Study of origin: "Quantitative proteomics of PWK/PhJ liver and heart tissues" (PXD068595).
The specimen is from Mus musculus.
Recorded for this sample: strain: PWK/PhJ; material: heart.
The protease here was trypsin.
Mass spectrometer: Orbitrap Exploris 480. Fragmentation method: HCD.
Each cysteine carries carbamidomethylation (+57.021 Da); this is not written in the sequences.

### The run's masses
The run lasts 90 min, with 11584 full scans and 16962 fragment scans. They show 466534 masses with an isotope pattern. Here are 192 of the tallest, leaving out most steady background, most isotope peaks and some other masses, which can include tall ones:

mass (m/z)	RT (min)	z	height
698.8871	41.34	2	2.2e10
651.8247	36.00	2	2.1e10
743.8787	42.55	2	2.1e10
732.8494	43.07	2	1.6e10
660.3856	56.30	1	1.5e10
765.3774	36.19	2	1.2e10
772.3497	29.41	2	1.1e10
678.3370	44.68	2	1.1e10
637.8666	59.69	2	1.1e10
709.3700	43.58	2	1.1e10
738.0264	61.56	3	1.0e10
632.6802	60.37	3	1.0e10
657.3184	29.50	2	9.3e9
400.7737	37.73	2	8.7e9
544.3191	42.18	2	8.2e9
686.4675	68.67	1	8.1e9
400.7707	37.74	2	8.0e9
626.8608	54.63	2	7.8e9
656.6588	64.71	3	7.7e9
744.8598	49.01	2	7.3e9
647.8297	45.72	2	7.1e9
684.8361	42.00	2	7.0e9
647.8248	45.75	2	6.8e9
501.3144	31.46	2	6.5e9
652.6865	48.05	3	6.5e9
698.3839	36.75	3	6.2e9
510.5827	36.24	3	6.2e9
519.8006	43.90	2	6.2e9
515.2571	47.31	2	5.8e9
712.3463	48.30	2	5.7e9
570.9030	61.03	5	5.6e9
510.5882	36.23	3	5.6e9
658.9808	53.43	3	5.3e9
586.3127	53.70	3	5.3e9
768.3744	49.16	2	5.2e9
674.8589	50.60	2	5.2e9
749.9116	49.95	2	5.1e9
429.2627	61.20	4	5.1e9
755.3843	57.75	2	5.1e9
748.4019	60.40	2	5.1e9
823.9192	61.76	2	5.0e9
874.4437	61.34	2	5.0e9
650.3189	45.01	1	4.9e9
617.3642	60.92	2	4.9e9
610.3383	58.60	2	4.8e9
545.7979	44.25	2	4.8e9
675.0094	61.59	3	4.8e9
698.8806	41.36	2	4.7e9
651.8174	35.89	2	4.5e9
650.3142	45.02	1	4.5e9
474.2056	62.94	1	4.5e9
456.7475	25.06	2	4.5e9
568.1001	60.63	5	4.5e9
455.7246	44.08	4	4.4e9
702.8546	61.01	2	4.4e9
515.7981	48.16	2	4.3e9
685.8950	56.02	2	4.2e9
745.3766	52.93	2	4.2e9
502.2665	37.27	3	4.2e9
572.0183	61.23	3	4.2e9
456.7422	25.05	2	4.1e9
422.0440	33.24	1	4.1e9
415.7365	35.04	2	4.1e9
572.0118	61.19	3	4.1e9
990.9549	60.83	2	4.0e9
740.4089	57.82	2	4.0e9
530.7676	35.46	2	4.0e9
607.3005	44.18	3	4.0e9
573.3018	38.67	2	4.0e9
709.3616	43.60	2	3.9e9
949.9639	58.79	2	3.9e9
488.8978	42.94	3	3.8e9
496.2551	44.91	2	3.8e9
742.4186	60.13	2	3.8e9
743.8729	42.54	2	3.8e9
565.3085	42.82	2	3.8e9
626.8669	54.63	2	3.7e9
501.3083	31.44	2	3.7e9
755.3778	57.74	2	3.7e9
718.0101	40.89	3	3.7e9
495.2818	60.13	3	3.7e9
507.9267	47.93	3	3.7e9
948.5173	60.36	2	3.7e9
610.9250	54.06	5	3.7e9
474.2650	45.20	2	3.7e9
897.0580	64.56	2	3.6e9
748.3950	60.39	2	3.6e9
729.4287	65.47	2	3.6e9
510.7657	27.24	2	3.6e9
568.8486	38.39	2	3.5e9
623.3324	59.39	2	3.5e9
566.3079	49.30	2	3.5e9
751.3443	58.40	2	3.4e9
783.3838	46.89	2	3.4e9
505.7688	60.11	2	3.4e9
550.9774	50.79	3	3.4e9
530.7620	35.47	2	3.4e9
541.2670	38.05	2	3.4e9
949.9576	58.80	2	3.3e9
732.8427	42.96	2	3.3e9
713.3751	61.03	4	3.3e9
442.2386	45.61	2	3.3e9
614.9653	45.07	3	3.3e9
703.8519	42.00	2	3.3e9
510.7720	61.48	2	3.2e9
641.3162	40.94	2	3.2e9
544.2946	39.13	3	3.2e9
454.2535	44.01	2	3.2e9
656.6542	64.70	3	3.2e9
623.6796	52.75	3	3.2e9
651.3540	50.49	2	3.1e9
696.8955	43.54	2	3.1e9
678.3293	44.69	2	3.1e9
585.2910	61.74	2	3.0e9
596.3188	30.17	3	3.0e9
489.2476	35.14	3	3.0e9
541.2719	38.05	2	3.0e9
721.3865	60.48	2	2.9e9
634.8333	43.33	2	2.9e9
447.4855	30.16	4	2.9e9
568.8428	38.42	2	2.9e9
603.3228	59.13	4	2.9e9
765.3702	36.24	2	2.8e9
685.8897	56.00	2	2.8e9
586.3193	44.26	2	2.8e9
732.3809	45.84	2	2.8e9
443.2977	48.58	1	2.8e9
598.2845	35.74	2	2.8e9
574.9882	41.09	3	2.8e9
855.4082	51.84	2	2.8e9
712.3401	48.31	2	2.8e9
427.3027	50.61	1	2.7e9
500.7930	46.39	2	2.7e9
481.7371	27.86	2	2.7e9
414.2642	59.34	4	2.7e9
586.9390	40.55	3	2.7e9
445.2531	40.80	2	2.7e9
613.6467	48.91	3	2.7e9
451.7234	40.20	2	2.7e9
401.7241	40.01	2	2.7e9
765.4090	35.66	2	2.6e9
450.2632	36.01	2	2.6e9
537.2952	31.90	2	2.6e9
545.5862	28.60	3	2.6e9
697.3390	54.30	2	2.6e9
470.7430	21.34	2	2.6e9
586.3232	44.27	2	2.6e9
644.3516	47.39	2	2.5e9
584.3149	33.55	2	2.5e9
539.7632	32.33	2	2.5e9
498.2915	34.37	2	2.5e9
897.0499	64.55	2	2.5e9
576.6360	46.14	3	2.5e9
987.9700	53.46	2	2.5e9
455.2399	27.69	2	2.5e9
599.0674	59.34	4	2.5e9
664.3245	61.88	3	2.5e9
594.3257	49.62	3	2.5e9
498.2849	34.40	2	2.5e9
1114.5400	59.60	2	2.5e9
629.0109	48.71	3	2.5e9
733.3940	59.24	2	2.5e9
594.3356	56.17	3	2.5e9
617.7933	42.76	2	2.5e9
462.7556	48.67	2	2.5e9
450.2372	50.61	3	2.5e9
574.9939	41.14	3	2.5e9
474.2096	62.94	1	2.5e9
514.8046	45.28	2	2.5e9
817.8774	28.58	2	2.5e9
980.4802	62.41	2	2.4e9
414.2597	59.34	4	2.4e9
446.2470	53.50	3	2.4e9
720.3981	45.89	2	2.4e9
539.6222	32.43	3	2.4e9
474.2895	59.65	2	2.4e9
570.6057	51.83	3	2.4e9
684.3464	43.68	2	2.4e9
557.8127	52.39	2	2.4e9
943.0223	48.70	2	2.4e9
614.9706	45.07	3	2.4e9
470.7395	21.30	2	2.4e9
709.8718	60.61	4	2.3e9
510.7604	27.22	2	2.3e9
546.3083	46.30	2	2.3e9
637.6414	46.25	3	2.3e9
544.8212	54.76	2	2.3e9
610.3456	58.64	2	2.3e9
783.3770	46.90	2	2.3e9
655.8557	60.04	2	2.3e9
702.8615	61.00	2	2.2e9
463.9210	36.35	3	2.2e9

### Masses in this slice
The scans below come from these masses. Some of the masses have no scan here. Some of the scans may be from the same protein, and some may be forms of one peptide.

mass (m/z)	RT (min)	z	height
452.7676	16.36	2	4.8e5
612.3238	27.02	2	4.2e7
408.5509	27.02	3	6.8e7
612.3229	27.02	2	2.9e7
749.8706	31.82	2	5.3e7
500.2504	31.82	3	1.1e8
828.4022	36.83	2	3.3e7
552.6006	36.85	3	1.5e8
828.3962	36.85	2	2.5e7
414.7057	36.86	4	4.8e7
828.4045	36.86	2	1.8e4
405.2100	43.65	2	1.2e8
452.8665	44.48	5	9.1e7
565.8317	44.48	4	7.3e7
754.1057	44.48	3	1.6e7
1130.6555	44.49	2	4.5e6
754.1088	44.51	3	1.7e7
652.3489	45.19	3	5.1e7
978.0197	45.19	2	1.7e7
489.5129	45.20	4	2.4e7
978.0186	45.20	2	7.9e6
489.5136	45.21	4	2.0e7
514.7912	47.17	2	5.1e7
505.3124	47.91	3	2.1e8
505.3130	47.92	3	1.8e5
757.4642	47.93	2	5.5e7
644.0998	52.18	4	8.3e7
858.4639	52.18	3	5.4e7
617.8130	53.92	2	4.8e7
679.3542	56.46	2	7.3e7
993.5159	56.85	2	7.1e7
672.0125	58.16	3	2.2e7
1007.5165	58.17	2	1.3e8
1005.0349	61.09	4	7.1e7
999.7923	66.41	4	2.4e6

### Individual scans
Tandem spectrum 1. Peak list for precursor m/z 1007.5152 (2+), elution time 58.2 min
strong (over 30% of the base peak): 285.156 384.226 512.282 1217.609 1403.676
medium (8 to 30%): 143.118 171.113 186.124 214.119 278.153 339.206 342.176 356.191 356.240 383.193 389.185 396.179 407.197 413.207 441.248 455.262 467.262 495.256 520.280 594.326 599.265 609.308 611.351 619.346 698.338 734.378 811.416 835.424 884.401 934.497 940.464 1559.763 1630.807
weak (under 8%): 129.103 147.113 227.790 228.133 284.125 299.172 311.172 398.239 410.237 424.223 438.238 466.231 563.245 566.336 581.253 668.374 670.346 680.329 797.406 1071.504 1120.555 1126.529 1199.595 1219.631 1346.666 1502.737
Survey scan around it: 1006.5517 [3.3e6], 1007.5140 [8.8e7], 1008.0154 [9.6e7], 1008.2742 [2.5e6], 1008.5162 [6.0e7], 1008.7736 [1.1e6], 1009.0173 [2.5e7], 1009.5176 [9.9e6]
Ion assignments:
147.113 y1
278.153 y2
407.197 y3
520.280 y4
619.346 y5
734.378 y6
835.424 y7
934.497 y8
1120.555 y10
1217.609 y11
609.308 y11²⁺
1403.676 y13
1502.737 y14
1559.763 y15
1630.807 y16
171.113 b2
285.156 b3
384.226 b4
455.262 b5
512.282 b6
611.351 b7
668.374 b8
129.103 y1-H2O
389.185 y3-H2O
1199.595 y11-H2O
438.238 b5-NH3
495.256 b6-NH3
594.326 b7-NH3
143.118 a2
186.124 VN-CO internal
214.119 VN internal
228.133 VAG internal
284.125 GEP internal
342.176 NVAG internal
383.193 VGEP internal
599.265 PGEVTD internal
Best match: AVNVAGVGEPGEVTDVIEMK [99%]

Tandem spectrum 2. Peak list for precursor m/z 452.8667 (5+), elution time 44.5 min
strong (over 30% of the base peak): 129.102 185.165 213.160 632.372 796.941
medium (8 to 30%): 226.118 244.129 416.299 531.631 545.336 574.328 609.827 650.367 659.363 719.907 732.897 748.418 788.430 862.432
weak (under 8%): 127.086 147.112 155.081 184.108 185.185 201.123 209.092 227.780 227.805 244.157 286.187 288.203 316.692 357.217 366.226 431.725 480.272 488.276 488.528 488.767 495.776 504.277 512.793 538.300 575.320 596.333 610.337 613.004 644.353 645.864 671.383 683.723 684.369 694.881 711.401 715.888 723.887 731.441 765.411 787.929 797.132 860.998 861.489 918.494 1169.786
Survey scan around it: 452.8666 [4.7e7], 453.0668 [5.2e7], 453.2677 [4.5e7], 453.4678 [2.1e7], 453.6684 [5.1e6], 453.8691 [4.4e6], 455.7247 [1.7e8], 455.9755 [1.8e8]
Ion assignments:
147.112 y1
416.299 y3
545.336 y4
632.372 y5
316.692 y5²⁺
731.441 y6
366.226 y6²⁺
671.383 y11²⁺
719.907 y12²⁺
480.272 y12³⁺
748.418 y13²⁺
796.941 y14²⁺
531.631 y14³⁺
860.998 y15²⁺
574.328 y15³⁺
918.494 y16²⁺
650.367 y17³⁺
213.160 b2
129.102 y1-H2O
286.187 y2-NH3
357.217 y6-H2O²⁺
711.401 y12-NH3²⁺
787.929 y14-H2O²⁺
788.430 y14-NH3²⁺
185.165 a2
127.086 PG-CO internal
155.081 PG internal
244.129 DK internal
Best match: VLVLDKPGPPRDLEVSEIRK [99%]

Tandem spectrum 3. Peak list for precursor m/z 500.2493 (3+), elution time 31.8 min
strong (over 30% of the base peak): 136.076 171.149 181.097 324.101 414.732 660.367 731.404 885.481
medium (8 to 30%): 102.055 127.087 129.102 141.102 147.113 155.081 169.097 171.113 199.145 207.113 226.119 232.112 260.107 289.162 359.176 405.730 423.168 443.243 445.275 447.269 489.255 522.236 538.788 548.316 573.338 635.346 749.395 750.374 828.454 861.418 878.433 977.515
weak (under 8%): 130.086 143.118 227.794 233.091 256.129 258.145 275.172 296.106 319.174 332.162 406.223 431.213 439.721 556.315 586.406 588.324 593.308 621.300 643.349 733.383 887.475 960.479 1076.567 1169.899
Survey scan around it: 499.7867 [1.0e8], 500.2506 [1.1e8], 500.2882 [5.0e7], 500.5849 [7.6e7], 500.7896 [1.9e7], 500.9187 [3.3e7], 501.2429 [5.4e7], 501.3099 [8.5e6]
Ion assignments:
147.113 y1
447.269 y4
548.316 y5
635.346 y6
749.395 y7
878.433 y8
439.721 y8²⁺
977.515 y9
489.255 y9²⁺
1076.567 y10
538.788 y10²⁺
588.324 y11²⁺
324.101 b2
423.168 b3
522.236 b4
621.300 b5
129.102 y1-H2O
130.086 y1-NH3
861.418 y8-NH3
431.213 y8-NH3²⁺
960.479 y9-NH3
296.106 a2
593.308 a5
359.176 CVV internal
102.055 imm E
136.076 imm Y
Best match: YCVVVENSTGSRK [99%]
Likely co-fragmented peptide: IGPASQGLQK, charge 2, m/z 499.79; its peaks: b2 171.113, y2 275.172, y4 445.275, y5 573.338, y6 660.367, y7 731.404, y8 828.454, y9 885.481

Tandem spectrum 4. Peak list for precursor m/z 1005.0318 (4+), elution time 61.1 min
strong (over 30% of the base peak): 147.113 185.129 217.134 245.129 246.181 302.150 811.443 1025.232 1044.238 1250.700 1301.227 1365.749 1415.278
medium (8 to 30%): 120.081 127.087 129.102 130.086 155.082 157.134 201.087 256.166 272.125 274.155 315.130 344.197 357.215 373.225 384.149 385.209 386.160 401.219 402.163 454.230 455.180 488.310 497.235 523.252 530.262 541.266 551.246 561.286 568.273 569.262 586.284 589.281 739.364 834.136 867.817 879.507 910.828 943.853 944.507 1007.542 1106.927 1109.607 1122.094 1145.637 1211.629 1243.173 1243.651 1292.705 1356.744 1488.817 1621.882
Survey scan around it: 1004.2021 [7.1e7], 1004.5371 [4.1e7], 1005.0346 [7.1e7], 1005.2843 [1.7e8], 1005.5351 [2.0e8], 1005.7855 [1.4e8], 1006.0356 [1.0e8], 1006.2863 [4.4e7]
Ion assignments:
147.113 y1
246.181 y2
488.310 y4
1211.629 y10
1621.882 y14
811.443 y14²⁺
1250.700 y22²⁺
834.136 y22³⁺
1301.227 y23²⁺
867.817 y23³⁺
1365.749 y24²⁺
910.828 y24³⁺
1415.278 y25²⁺
943.853 y25³⁺
1488.817 y26²⁺
1025.232 y27³⁺
1044.238 y28³⁺
1106.927 y30³⁺
185.129 b2
256.166 b3
385.209 b4
586.284 b6
129.102 y1-H2O
130.086 y1-NH3
357.215 y3-H2O
1292.705 y11-H2O
1356.744 y24-H2O²⁺
568.273 b6-H2O
569.262 b6-NH3
739.364 b8-NH3
157.134 a2
127.087 GP-CO internal
155.082 GP internal
201.087 AE internal
217.134 PF-CO internal
245.129 PF internal
272.125 AAE internal
302.150 GPF internal
315.130 AEN internal
344.197 PFV internal
401.219 GPFV internal
402.163 AENS internal
120.081 imm F
Best match: IAAENSIGMGPFVETPNALVIRDPITVPERPEDLEVK [99%]

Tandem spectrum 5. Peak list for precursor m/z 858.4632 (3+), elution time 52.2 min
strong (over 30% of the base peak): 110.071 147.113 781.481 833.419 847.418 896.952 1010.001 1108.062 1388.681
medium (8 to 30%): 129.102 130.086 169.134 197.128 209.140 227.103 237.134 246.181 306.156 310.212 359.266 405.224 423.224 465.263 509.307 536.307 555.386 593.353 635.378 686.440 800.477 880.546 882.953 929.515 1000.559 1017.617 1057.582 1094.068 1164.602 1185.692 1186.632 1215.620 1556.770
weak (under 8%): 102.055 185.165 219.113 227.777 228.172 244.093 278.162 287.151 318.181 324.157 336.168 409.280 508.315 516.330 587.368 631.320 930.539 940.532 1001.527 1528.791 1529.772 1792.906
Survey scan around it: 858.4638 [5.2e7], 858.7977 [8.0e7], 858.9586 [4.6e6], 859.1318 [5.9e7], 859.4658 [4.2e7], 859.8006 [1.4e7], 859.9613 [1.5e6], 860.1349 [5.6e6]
Ion assignments:
147.113 y1
246.181 y2
359.266 y3
555.386 y5
781.481 y7
880.546 y8
1017.617 y9
509.307 y9²⁺
1185.692 y11
593.353 y11²⁺
516.330 b4
587.368 b5
686.440 b6
800.477 b7
929.515 b8
465.263 b8²⁺
1000.559 b9
1057.582 b10
1186.632 b11
1388.681 b13
1556.770 b15
847.418 b16²⁺
1792.906 b17
896.952 b17²⁺
1010.001 b19²⁺
1108.062 b21²⁺
1164.602 b22²⁺
129.102 y1-H2O
130.086 y1-NH3
228.172 y2-H2O
287.151 b2-NH3
169.134 VP-CO internal
197.128 VP internal
209.140 HV-CO internal
227.103 PE internal
237.134 HV internal
244.093 NE internal
306.156 PAH internal
310.212 PVL internal
324.157 PEP internal
405.224 PAHV internal
409.280 PVLV internal
423.224 VPEP internal
536.307 PEPVL internal
631.320 PAHVPE internal
635.378 PEPVLV internal
102.055 imm E
110.071 imm H
Best match: FRVLAVNEAGESDPAHVPEPVLVK [99%]

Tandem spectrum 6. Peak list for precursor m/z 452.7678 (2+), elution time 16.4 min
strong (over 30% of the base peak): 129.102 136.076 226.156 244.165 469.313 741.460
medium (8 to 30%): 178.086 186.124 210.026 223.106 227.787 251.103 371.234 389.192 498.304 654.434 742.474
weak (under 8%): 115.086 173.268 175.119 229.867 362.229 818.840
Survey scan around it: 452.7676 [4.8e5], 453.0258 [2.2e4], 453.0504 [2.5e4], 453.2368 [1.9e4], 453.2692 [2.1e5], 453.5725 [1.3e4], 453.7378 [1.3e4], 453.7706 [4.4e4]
Ion assignments:
244.165 y2
469.313 y4
654.434 y6
741.460 y7
371.234 y7²⁺
251.103 b2
129.102 y1-H2O
226.156 y2-H2O
362.229 y7-H2O²⁺
223.106 a2
186.124 GK internal
136.076 imm Y
Best match: YSGKPKPK [95%]

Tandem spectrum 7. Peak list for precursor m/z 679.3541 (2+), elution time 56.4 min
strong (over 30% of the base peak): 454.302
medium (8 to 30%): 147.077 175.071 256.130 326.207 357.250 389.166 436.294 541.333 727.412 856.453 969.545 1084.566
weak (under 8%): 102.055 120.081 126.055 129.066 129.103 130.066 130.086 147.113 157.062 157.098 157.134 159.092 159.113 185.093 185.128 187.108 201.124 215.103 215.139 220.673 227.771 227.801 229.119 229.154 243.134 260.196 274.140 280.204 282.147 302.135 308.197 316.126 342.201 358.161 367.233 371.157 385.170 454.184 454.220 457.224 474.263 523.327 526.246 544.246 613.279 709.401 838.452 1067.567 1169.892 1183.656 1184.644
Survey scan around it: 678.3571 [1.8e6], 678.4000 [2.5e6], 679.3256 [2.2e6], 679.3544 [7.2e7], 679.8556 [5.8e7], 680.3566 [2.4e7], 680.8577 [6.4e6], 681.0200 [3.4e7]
Ion assignments:
147.113 y1
260.196 y2
357.250 y3
454.302 y4
541.333 y5
727.412 y6
856.453 y7
969.545 y8
1084.566 y9
175.071 b2
274.140 b3
389.166 b4
129.103 y1-H2O
130.086 y1-NH3
436.294 y4-H2O
523.327 y5-H2O
709.401 y6-H2O
838.452 y7-H2O
157.062 b2-H2O
256.130 b3-H2O
371.157 b4-H2O
613.279 b6-H2O
147.077 a2
157.098 SP-CO internal
159.113 SV-CO internal
185.093 SP internal
187.108 SV internal
201.124 DL-CO internal
215.103 VD internal
215.139 LE-CO internal
229.119 DL internal
243.134 LE internal
282.147 SPP internal
302.135 SVD internal
308.197 PPL internal
316.126 EW internal
358.161 DLE internal
102.055 imm E
159.092 imm W
Best match: SSVDLEWSPPLK [99%]

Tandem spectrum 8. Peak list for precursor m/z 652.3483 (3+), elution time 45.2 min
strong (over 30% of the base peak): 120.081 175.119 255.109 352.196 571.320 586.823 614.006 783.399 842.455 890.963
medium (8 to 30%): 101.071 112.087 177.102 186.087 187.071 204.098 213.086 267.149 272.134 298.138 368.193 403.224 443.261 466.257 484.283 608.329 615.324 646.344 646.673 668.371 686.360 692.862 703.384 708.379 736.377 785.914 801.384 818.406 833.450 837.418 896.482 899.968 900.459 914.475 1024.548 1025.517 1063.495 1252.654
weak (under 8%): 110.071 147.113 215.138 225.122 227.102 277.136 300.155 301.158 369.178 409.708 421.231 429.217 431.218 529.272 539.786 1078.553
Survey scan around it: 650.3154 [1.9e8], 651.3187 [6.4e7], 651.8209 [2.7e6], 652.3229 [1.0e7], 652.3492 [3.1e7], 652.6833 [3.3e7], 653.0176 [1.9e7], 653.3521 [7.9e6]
Ion assignments:
175.119 y1
703.384 y6
352.196 y6²⁺
818.406 y7
409.708 y7²⁺
586.823 y10²⁺
692.862 y12²⁺
736.377 y13²⁺
785.914 y14²⁺
842.455 y15²⁺
614.006 y16³⁺
272.134 b2
484.283 b4
571.320 b5
668.371 b6
783.399 b7
896.482 b8
1024.548 b9
1252.654 b11
833.450 b15²⁺
890.963 b16²⁺
429.217 y3-NH3
615.324 y5-NH3
686.360 y6-NH3
801.384 y7-NH3
914.475 y8-NH3
255.109 b2-NH3
368.193 b3-NH3
646.344 precursor-H2O³⁺
646.673 precursor-NH3³⁺
187.071 DA internal
213.086 PD internal
300.155 LDA internal
101.071 imm Q
112.087 imm R-NH3
Best match: DRIVSPDLQLDASVRDR [99%]

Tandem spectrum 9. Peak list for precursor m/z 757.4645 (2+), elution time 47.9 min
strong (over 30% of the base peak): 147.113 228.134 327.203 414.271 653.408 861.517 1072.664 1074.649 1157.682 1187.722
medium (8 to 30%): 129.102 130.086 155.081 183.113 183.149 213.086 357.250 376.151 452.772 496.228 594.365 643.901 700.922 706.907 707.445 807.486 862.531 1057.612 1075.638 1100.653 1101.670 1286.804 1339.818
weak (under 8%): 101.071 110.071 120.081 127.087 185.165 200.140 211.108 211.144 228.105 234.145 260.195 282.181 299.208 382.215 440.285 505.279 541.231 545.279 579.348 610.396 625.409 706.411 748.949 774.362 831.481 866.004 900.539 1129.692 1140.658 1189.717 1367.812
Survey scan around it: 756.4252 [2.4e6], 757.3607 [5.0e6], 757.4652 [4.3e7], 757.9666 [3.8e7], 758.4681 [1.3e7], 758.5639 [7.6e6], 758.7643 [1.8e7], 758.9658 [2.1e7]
Ion assignments:
147.113 y1
260.195 y2
357.250 y3
414.271 y4
610.396 y6
707.445 y7
861.517 y9
1074.649 y11
1187.722 y12
594.365 y12²⁺
1286.804 y13
643.901 y13²⁺
700.922 y14²⁺
228.134 b2
327.203 b3
440.285 b4
653.408 b6
807.486 b8
452.772 b9²⁺
1100.653 b11
1157.682 b12
579.348 b12²⁺
1367.812 b14
129.102 y1-H2O
130.086 y1-NH3
1057.612 y11-NH3
211.108 b2-NH3
1140.658 b12-NH3
200.140 a2
299.208 a3
1072.664 a11
1339.818 a14
748.949 precursor-NH3²⁺
127.087 PG-CO internal
155.081 PG internal
183.149 PI-CO internal
211.144 PI internal
505.279 PGPPVG internal
Best match: LNVLGRPGPPVGPIK [99%]

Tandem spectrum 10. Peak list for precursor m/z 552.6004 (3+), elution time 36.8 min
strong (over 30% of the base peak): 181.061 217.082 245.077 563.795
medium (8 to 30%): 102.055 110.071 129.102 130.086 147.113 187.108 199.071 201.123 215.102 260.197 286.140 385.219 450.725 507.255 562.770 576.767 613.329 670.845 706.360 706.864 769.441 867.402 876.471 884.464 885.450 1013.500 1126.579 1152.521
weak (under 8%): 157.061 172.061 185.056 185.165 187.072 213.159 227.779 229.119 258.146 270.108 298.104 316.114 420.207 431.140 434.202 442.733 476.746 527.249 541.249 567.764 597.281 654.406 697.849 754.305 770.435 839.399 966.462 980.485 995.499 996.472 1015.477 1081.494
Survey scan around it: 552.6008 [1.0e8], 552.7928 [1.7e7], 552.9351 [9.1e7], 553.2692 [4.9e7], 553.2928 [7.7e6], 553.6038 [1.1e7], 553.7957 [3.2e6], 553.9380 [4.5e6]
Ion assignments:
147.113 y1
260.197 y2
654.406 y5
385.219 y6²⁺
884.464 y7
442.733 y7²⁺
1013.500 y8
507.255 y8²⁺
1126.579 y9
563.795 y9²⁺
613.329 y10²⁺
670.845 y11²⁺
706.360 y12²⁺
245.077 b2
316.114 b3
431.140 b4
129.102 y1-H2O
130.086 y1-NH3
995.499 y8-H2O
996.472 y8-NH3
697.849 y12-NH3²⁺
298.104 b3-H2O
217.082 a2
185.165 VL-CO internal
187.072 AD internal
187.108 DV-CO internal
213.159 VL internal
215.102 DV internal
286.140 ADV internal
102.055 imm E
110.071 imm H
706.864 y12²⁺ iso1
Best match: DEADVLEDDRTHIK [99%]

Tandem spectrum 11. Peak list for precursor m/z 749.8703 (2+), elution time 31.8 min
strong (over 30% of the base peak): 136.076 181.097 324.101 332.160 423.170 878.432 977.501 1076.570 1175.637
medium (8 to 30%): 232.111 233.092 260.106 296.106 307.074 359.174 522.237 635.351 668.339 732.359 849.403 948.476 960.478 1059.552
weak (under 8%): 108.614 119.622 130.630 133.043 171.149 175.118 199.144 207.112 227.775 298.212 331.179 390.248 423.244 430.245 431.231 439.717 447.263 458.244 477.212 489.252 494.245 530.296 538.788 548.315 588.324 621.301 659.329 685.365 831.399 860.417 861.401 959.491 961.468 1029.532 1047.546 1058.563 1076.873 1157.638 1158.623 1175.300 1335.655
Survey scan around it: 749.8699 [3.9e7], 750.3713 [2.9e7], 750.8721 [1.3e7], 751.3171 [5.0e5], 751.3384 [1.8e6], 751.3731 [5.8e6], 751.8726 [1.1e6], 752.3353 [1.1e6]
Same neutral mass as scan 3, in a different charge state and at about the same time. Shared peaks include scan 3's y6, y8, y8²⁺, y9, y9²⁺, y10, y10²⁺ and y11²⁺.
Ion assignments:
390.248 y3
447.263 y4
548.315 y5
635.351 y6
878.432 y8
439.717 y8²⁺
977.501 y9
489.252 y9²⁺
1076.570 y10
538.788 y10²⁺
1175.637 y11
588.324 y11²⁺
1335.655 y12
668.339 y12²⁺
324.101 b2
423.170 b3
522.237 b4
621.301 b5
430.245 y4-NH3
732.359 y7-NH3
860.417 y8-H2O
861.401 y8-NH3
959.491 y9-H2O
960.478 y9-NH3
1058.563 y10-H2O
1059.552 y10-NH3
1157.638 y11-H2O
1158.623 y11-NH3
659.329 y12-H2O²⁺
296.106 a2
494.245 a4
171.149 VV-CO internal
199.144 VV internal
232.111 CV-CO internal
260.106 CV internal
298.212 VVV internal
359.174 CVV internal
458.244 CVVV internal
133.043 imm C(cam)
136.076 imm Y
Best match: YCVVVENSTGSRK [99%]

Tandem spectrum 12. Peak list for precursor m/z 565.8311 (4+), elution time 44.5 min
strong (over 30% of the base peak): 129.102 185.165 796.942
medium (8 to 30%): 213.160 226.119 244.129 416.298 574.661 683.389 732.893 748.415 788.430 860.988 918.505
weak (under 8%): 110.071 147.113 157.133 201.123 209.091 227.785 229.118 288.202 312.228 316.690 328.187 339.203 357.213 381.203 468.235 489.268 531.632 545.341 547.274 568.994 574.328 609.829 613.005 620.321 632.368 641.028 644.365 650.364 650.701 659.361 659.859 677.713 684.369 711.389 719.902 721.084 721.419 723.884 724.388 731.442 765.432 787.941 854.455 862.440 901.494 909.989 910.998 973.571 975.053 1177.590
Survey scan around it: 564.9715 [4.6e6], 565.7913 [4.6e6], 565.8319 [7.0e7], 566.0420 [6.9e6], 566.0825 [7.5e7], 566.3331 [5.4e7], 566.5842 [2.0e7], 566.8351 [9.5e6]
Same neutral mass as scan 2, at another charge and at about the same time. Recurring here: that scan's y12²⁺, y13²⁺, y14²⁺, y14³⁺, y15²⁺, y15³⁺, y16²⁺ and y17³⁺.
Ion assignments:
147.113 y1
416.298 y3
545.341 y4
632.368 y5
316.690 y5²⁺
731.442 y6
973.571 y8
719.902 y12²⁺
748.415 y13²⁺
796.942 y14²⁺
531.632 y14³⁺
860.988 y15²⁺
574.328 y15³⁺
918.505 y16²⁺
975.053 y17²⁺
650.364 y17³⁺
683.389 y18³⁺
721.084 y19³⁺
213.160 b2
312.228 b3
765.432 b14²⁺
129.102 y1-H2O
711.389 y12-NH3²⁺
787.941 y14-H2O²⁺
788.430 y14-NH3²⁺
909.989 y16-NH3²⁺
185.165 a2
201.123 LD-CO internal
229.118 LD internal
244.129 DK internal
328.187 VLD internal
357.213 LDK internal
574.661 y15³⁺ iso1
650.701 y17³⁺ iso1
721.419 y19³⁺ iso1
Best match: VLVLDKPGPPRDLEVSEIRK [99%]

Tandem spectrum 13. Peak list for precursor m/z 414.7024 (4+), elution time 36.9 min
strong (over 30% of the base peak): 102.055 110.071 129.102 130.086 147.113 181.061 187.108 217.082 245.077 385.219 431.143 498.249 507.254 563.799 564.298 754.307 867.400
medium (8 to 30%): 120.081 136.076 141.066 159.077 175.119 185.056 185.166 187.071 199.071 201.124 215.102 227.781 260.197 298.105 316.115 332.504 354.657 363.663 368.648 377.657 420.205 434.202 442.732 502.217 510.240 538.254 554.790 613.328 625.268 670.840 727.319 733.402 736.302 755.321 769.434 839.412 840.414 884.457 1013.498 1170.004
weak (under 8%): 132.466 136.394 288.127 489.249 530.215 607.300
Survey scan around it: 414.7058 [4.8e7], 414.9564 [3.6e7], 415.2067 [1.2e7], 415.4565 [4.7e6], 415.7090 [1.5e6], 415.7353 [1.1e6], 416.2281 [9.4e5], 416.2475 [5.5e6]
The same neutral mass as scan 10, at another charge and at about the same time. Recurring here: scan 10's y6²⁺, y7, y7²⁺, y8, y8²⁺, y9²⁺, y10²⁺ and y11²⁺.
Ion assignments:
147.113 y1
260.197 y2
769.434 y6
385.219 y6²⁺
884.457 y7
442.732 y7²⁺
1013.498 y8
507.254 y8²⁺
563.799 y9²⁺
613.328 y10²⁺
670.840 y11²⁺
245.077 b2
316.115 b3
431.143 b4
530.215 b5
129.102 y1-H2O
130.086 y1-NH3
498.249 y8-H2O²⁺
554.790 y9-H2O²⁺
298.105 b3-H2O
217.082 a2
502.217 a5
159.077 AD-CO internal
187.071 AD internal
187.108 DV-CO internal
215.102 DV internal
510.240 DRTH internal
102.055 imm E
110.071 imm H
564.298 y9²⁺ iso1
Best match: DEADVLEDDRTHIK [99%]

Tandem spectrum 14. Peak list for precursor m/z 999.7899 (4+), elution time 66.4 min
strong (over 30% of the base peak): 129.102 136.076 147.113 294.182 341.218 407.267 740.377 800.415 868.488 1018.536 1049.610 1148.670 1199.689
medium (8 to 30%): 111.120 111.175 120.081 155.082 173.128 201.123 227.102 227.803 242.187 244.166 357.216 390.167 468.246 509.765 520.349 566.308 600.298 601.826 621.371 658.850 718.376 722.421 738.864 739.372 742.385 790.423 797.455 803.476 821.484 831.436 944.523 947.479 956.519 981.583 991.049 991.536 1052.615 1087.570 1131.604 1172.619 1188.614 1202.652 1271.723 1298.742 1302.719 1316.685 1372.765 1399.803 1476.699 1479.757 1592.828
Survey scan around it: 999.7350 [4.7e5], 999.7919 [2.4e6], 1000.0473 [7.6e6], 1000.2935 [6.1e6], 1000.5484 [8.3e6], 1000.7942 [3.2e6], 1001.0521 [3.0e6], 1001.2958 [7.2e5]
Ion assignments:
147.113 y1
244.166 y2
341.218 y3
742.385 y6
956.519 y8
1087.570 y9
1476.699 y12
738.864 y12²⁺
201.123 b2
621.371 b6
722.421 b7
821.484 b8
1049.610 b10
1148.670 b11
1399.803 b14
129.102 y1-H2O
803.476 b8-H2O
173.128 a2
390.167 PEY internal
136.076 imm Y
739.372 y12²⁺ iso1
Best match: TVAVHLTVLDVPGPPTGPINILDVTPEYMTISWQPPK [90%]
Likely co-fragmented peptide: KLDQDTVFALANYILFK, charge 2, m/z 1000.05; its peaks: b2 242.187, y2 294.182, b3 357.216, y3 407.267, y4 520.349, b5 600.298, y6 797.455, b7 800.415, y7 868.488, b8 947.479, y8 981.583, y9 1052.615, b10 1131.604, y10 1199.689, b12 1316.685, b13 1479.757, b14 1592.828

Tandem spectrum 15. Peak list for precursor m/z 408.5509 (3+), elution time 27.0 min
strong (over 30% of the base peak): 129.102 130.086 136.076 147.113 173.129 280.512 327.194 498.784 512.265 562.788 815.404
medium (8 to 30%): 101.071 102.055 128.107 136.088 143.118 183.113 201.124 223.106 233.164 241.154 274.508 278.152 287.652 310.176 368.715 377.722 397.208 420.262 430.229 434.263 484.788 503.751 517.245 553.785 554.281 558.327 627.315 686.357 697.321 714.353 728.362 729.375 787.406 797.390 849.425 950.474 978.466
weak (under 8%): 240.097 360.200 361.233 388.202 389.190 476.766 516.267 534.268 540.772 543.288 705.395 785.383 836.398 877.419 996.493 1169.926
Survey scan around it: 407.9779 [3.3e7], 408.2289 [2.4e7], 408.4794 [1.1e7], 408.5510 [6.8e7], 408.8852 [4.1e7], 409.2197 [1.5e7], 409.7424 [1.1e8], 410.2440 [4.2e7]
Ion assignments:
147.113 y1
310.176 y2
397.208 y3
697.321 y6
512.265 y9²⁺
562.788 y10²⁺
201.124 b2
129.102 y1-H2O
130.086 y1-NH3
503.751 y9-NH3²⁺
553.785 y10-H2O²⁺
554.281 y10-NH3²⁺
183.113 b2-H2O
173.129 a2
101.071 imm Q
136.076 imm Y
Best match: VTGLRDGQSYK [99%]

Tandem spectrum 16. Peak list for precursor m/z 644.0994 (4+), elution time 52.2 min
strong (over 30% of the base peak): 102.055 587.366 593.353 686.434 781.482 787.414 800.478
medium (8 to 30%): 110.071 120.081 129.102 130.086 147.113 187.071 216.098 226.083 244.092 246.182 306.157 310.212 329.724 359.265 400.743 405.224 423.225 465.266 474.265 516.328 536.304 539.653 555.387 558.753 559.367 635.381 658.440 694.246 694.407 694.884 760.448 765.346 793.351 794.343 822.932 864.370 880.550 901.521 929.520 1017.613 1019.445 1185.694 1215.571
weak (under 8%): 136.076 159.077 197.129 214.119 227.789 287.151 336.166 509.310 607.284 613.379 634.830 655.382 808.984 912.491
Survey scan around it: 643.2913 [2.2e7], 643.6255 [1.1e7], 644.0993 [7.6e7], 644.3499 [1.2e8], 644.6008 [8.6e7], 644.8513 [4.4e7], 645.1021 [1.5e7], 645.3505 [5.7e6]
Same neutral mass as scan 5, in a different charge state and at about the same time. Shared peaks include that scan's y3, y5, y7, y8, y9, y9²⁺, y11 and y11²⁺.
Ion assignments:
147.113 y1
246.182 y2
359.265 y3
555.387 y5
781.482 y7
880.550 y8
1017.613 y9
509.310 y9²⁺
1185.694 y11
593.353 y11²⁺
787.414 y15²⁺
822.932 y16²⁺
516.328 b4
587.366 b5
686.434 b6
800.478 b7
400.743 b7²⁺
929.520 b8
465.266 b8²⁺
129.102 y1-H2O
130.086 y1-NH3
287.151 b2-NH3
912.491 b8-NH3
559.367 a5
658.440 a6
901.521 a8
159.077 GE-CO internal
187.071 GE internal
197.129 VP internal
214.119 VN internal
216.098 NE-CO internal
226.083 NE-H2O internal
244.092 NE internal
306.157 PAH internal
310.212 PVL internal
405.224 PAHV internal
423.225 VPEP internal
536.304 PEPVL internal
635.381 PEPVLV internal
102.055 imm E
110.071 imm H
120.081 imm F
Best match: FRVLAVNEAGESDPAHVPEPVLVK [99%]

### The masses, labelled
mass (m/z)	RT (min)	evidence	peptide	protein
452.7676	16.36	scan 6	YSGKPKPK	Ttn
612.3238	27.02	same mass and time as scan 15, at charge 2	VTGLRDGQSYK	Ttn
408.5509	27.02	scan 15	VTGLRDGQSYK	Ttn
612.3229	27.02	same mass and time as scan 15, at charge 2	VTGLRDGQSYK	Ttn
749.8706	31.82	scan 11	YCVVVENSTGSRK	Ttn
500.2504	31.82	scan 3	YCVVVENSTGSRK	Ttn
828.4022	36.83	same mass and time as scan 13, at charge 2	DEADVLEDDRTHIK	Ttn
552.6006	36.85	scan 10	DEADVLEDDRTHIK	Ttn
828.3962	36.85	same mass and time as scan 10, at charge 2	DEADVLEDDRTHIK	Ttn
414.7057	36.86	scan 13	DEADVLEDDRTHIK	Ttn
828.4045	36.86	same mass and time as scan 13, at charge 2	DEADVLEDDRTHIK	Ttn
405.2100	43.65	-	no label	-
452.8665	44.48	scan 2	VLVLDKPGPPRDLEVSEIRK	Ttn
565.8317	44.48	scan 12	VLVLDKPGPPRDLEVSEIRK	Ttn
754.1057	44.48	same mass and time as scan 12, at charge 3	VLVLDKPGPPRDLEVSEIRK	Ttn
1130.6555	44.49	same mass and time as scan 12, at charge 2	VLVLDKPGPPRDLEVSEIRK	Ttn
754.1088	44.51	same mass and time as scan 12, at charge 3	VLVLDKPGPPRDLEVSEIRK	Ttn
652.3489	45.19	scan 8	DRIVSPDLQLDASVRDR	Ttn
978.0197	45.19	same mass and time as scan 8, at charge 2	DRIVSPDLQLDASVRDR	Ttn
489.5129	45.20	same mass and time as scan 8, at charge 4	DRIVSPDLQLDASVRDR	Ttn
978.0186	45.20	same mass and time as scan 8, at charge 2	DRIVSPDLQLDASVRDR	Ttn
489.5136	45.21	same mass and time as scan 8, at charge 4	DRIVSPDLQLDASVRDR	Ttn
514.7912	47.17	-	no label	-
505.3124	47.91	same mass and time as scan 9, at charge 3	LNVLGRPGPPVGPIK	Ttn
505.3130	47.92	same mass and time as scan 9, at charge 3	LNVLGRPGPPVGPIK	Ttn
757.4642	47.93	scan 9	LNVLGRPGPPVGPIK	Ttn
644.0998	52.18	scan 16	FRVLAVNEAGESDPAHVPEPVLVK	Ttn
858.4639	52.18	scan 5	FRVLAVNEAGESDPAHVPEPVLVK	Ttn
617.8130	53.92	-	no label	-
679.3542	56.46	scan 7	SSVDLEWSPPLK	Ttn
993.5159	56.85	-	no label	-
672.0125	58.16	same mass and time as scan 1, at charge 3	AVNVAGVGEPGEVTDVIEMK	Ttn
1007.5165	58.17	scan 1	AVNVAGVGEPGEVTDVIEMK	Ttn
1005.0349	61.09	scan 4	IAAENSIGMGPFVETPNALVIRDPITVPERPEDLEVK	Ttn
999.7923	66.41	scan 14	TVAVHLTVLDVPGPPTGPINILDVTPEYMTISWQPPK	Ttn

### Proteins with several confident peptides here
- Scans 1, 2, 3, 4, 5, 6, 7, 8, 9, 10, 11, 12, 13, 14, 15 and 16: 12 peptides of Titin (Ttn, A2ASS6). These scans cover residues 18000-18014, 18224-18235, 18286-18322, 18479-18515, 18631-18638, 18644-18657, 18678-18690, 18965-18999, 19093-19112 and 19382-19418 of its 35213 residues.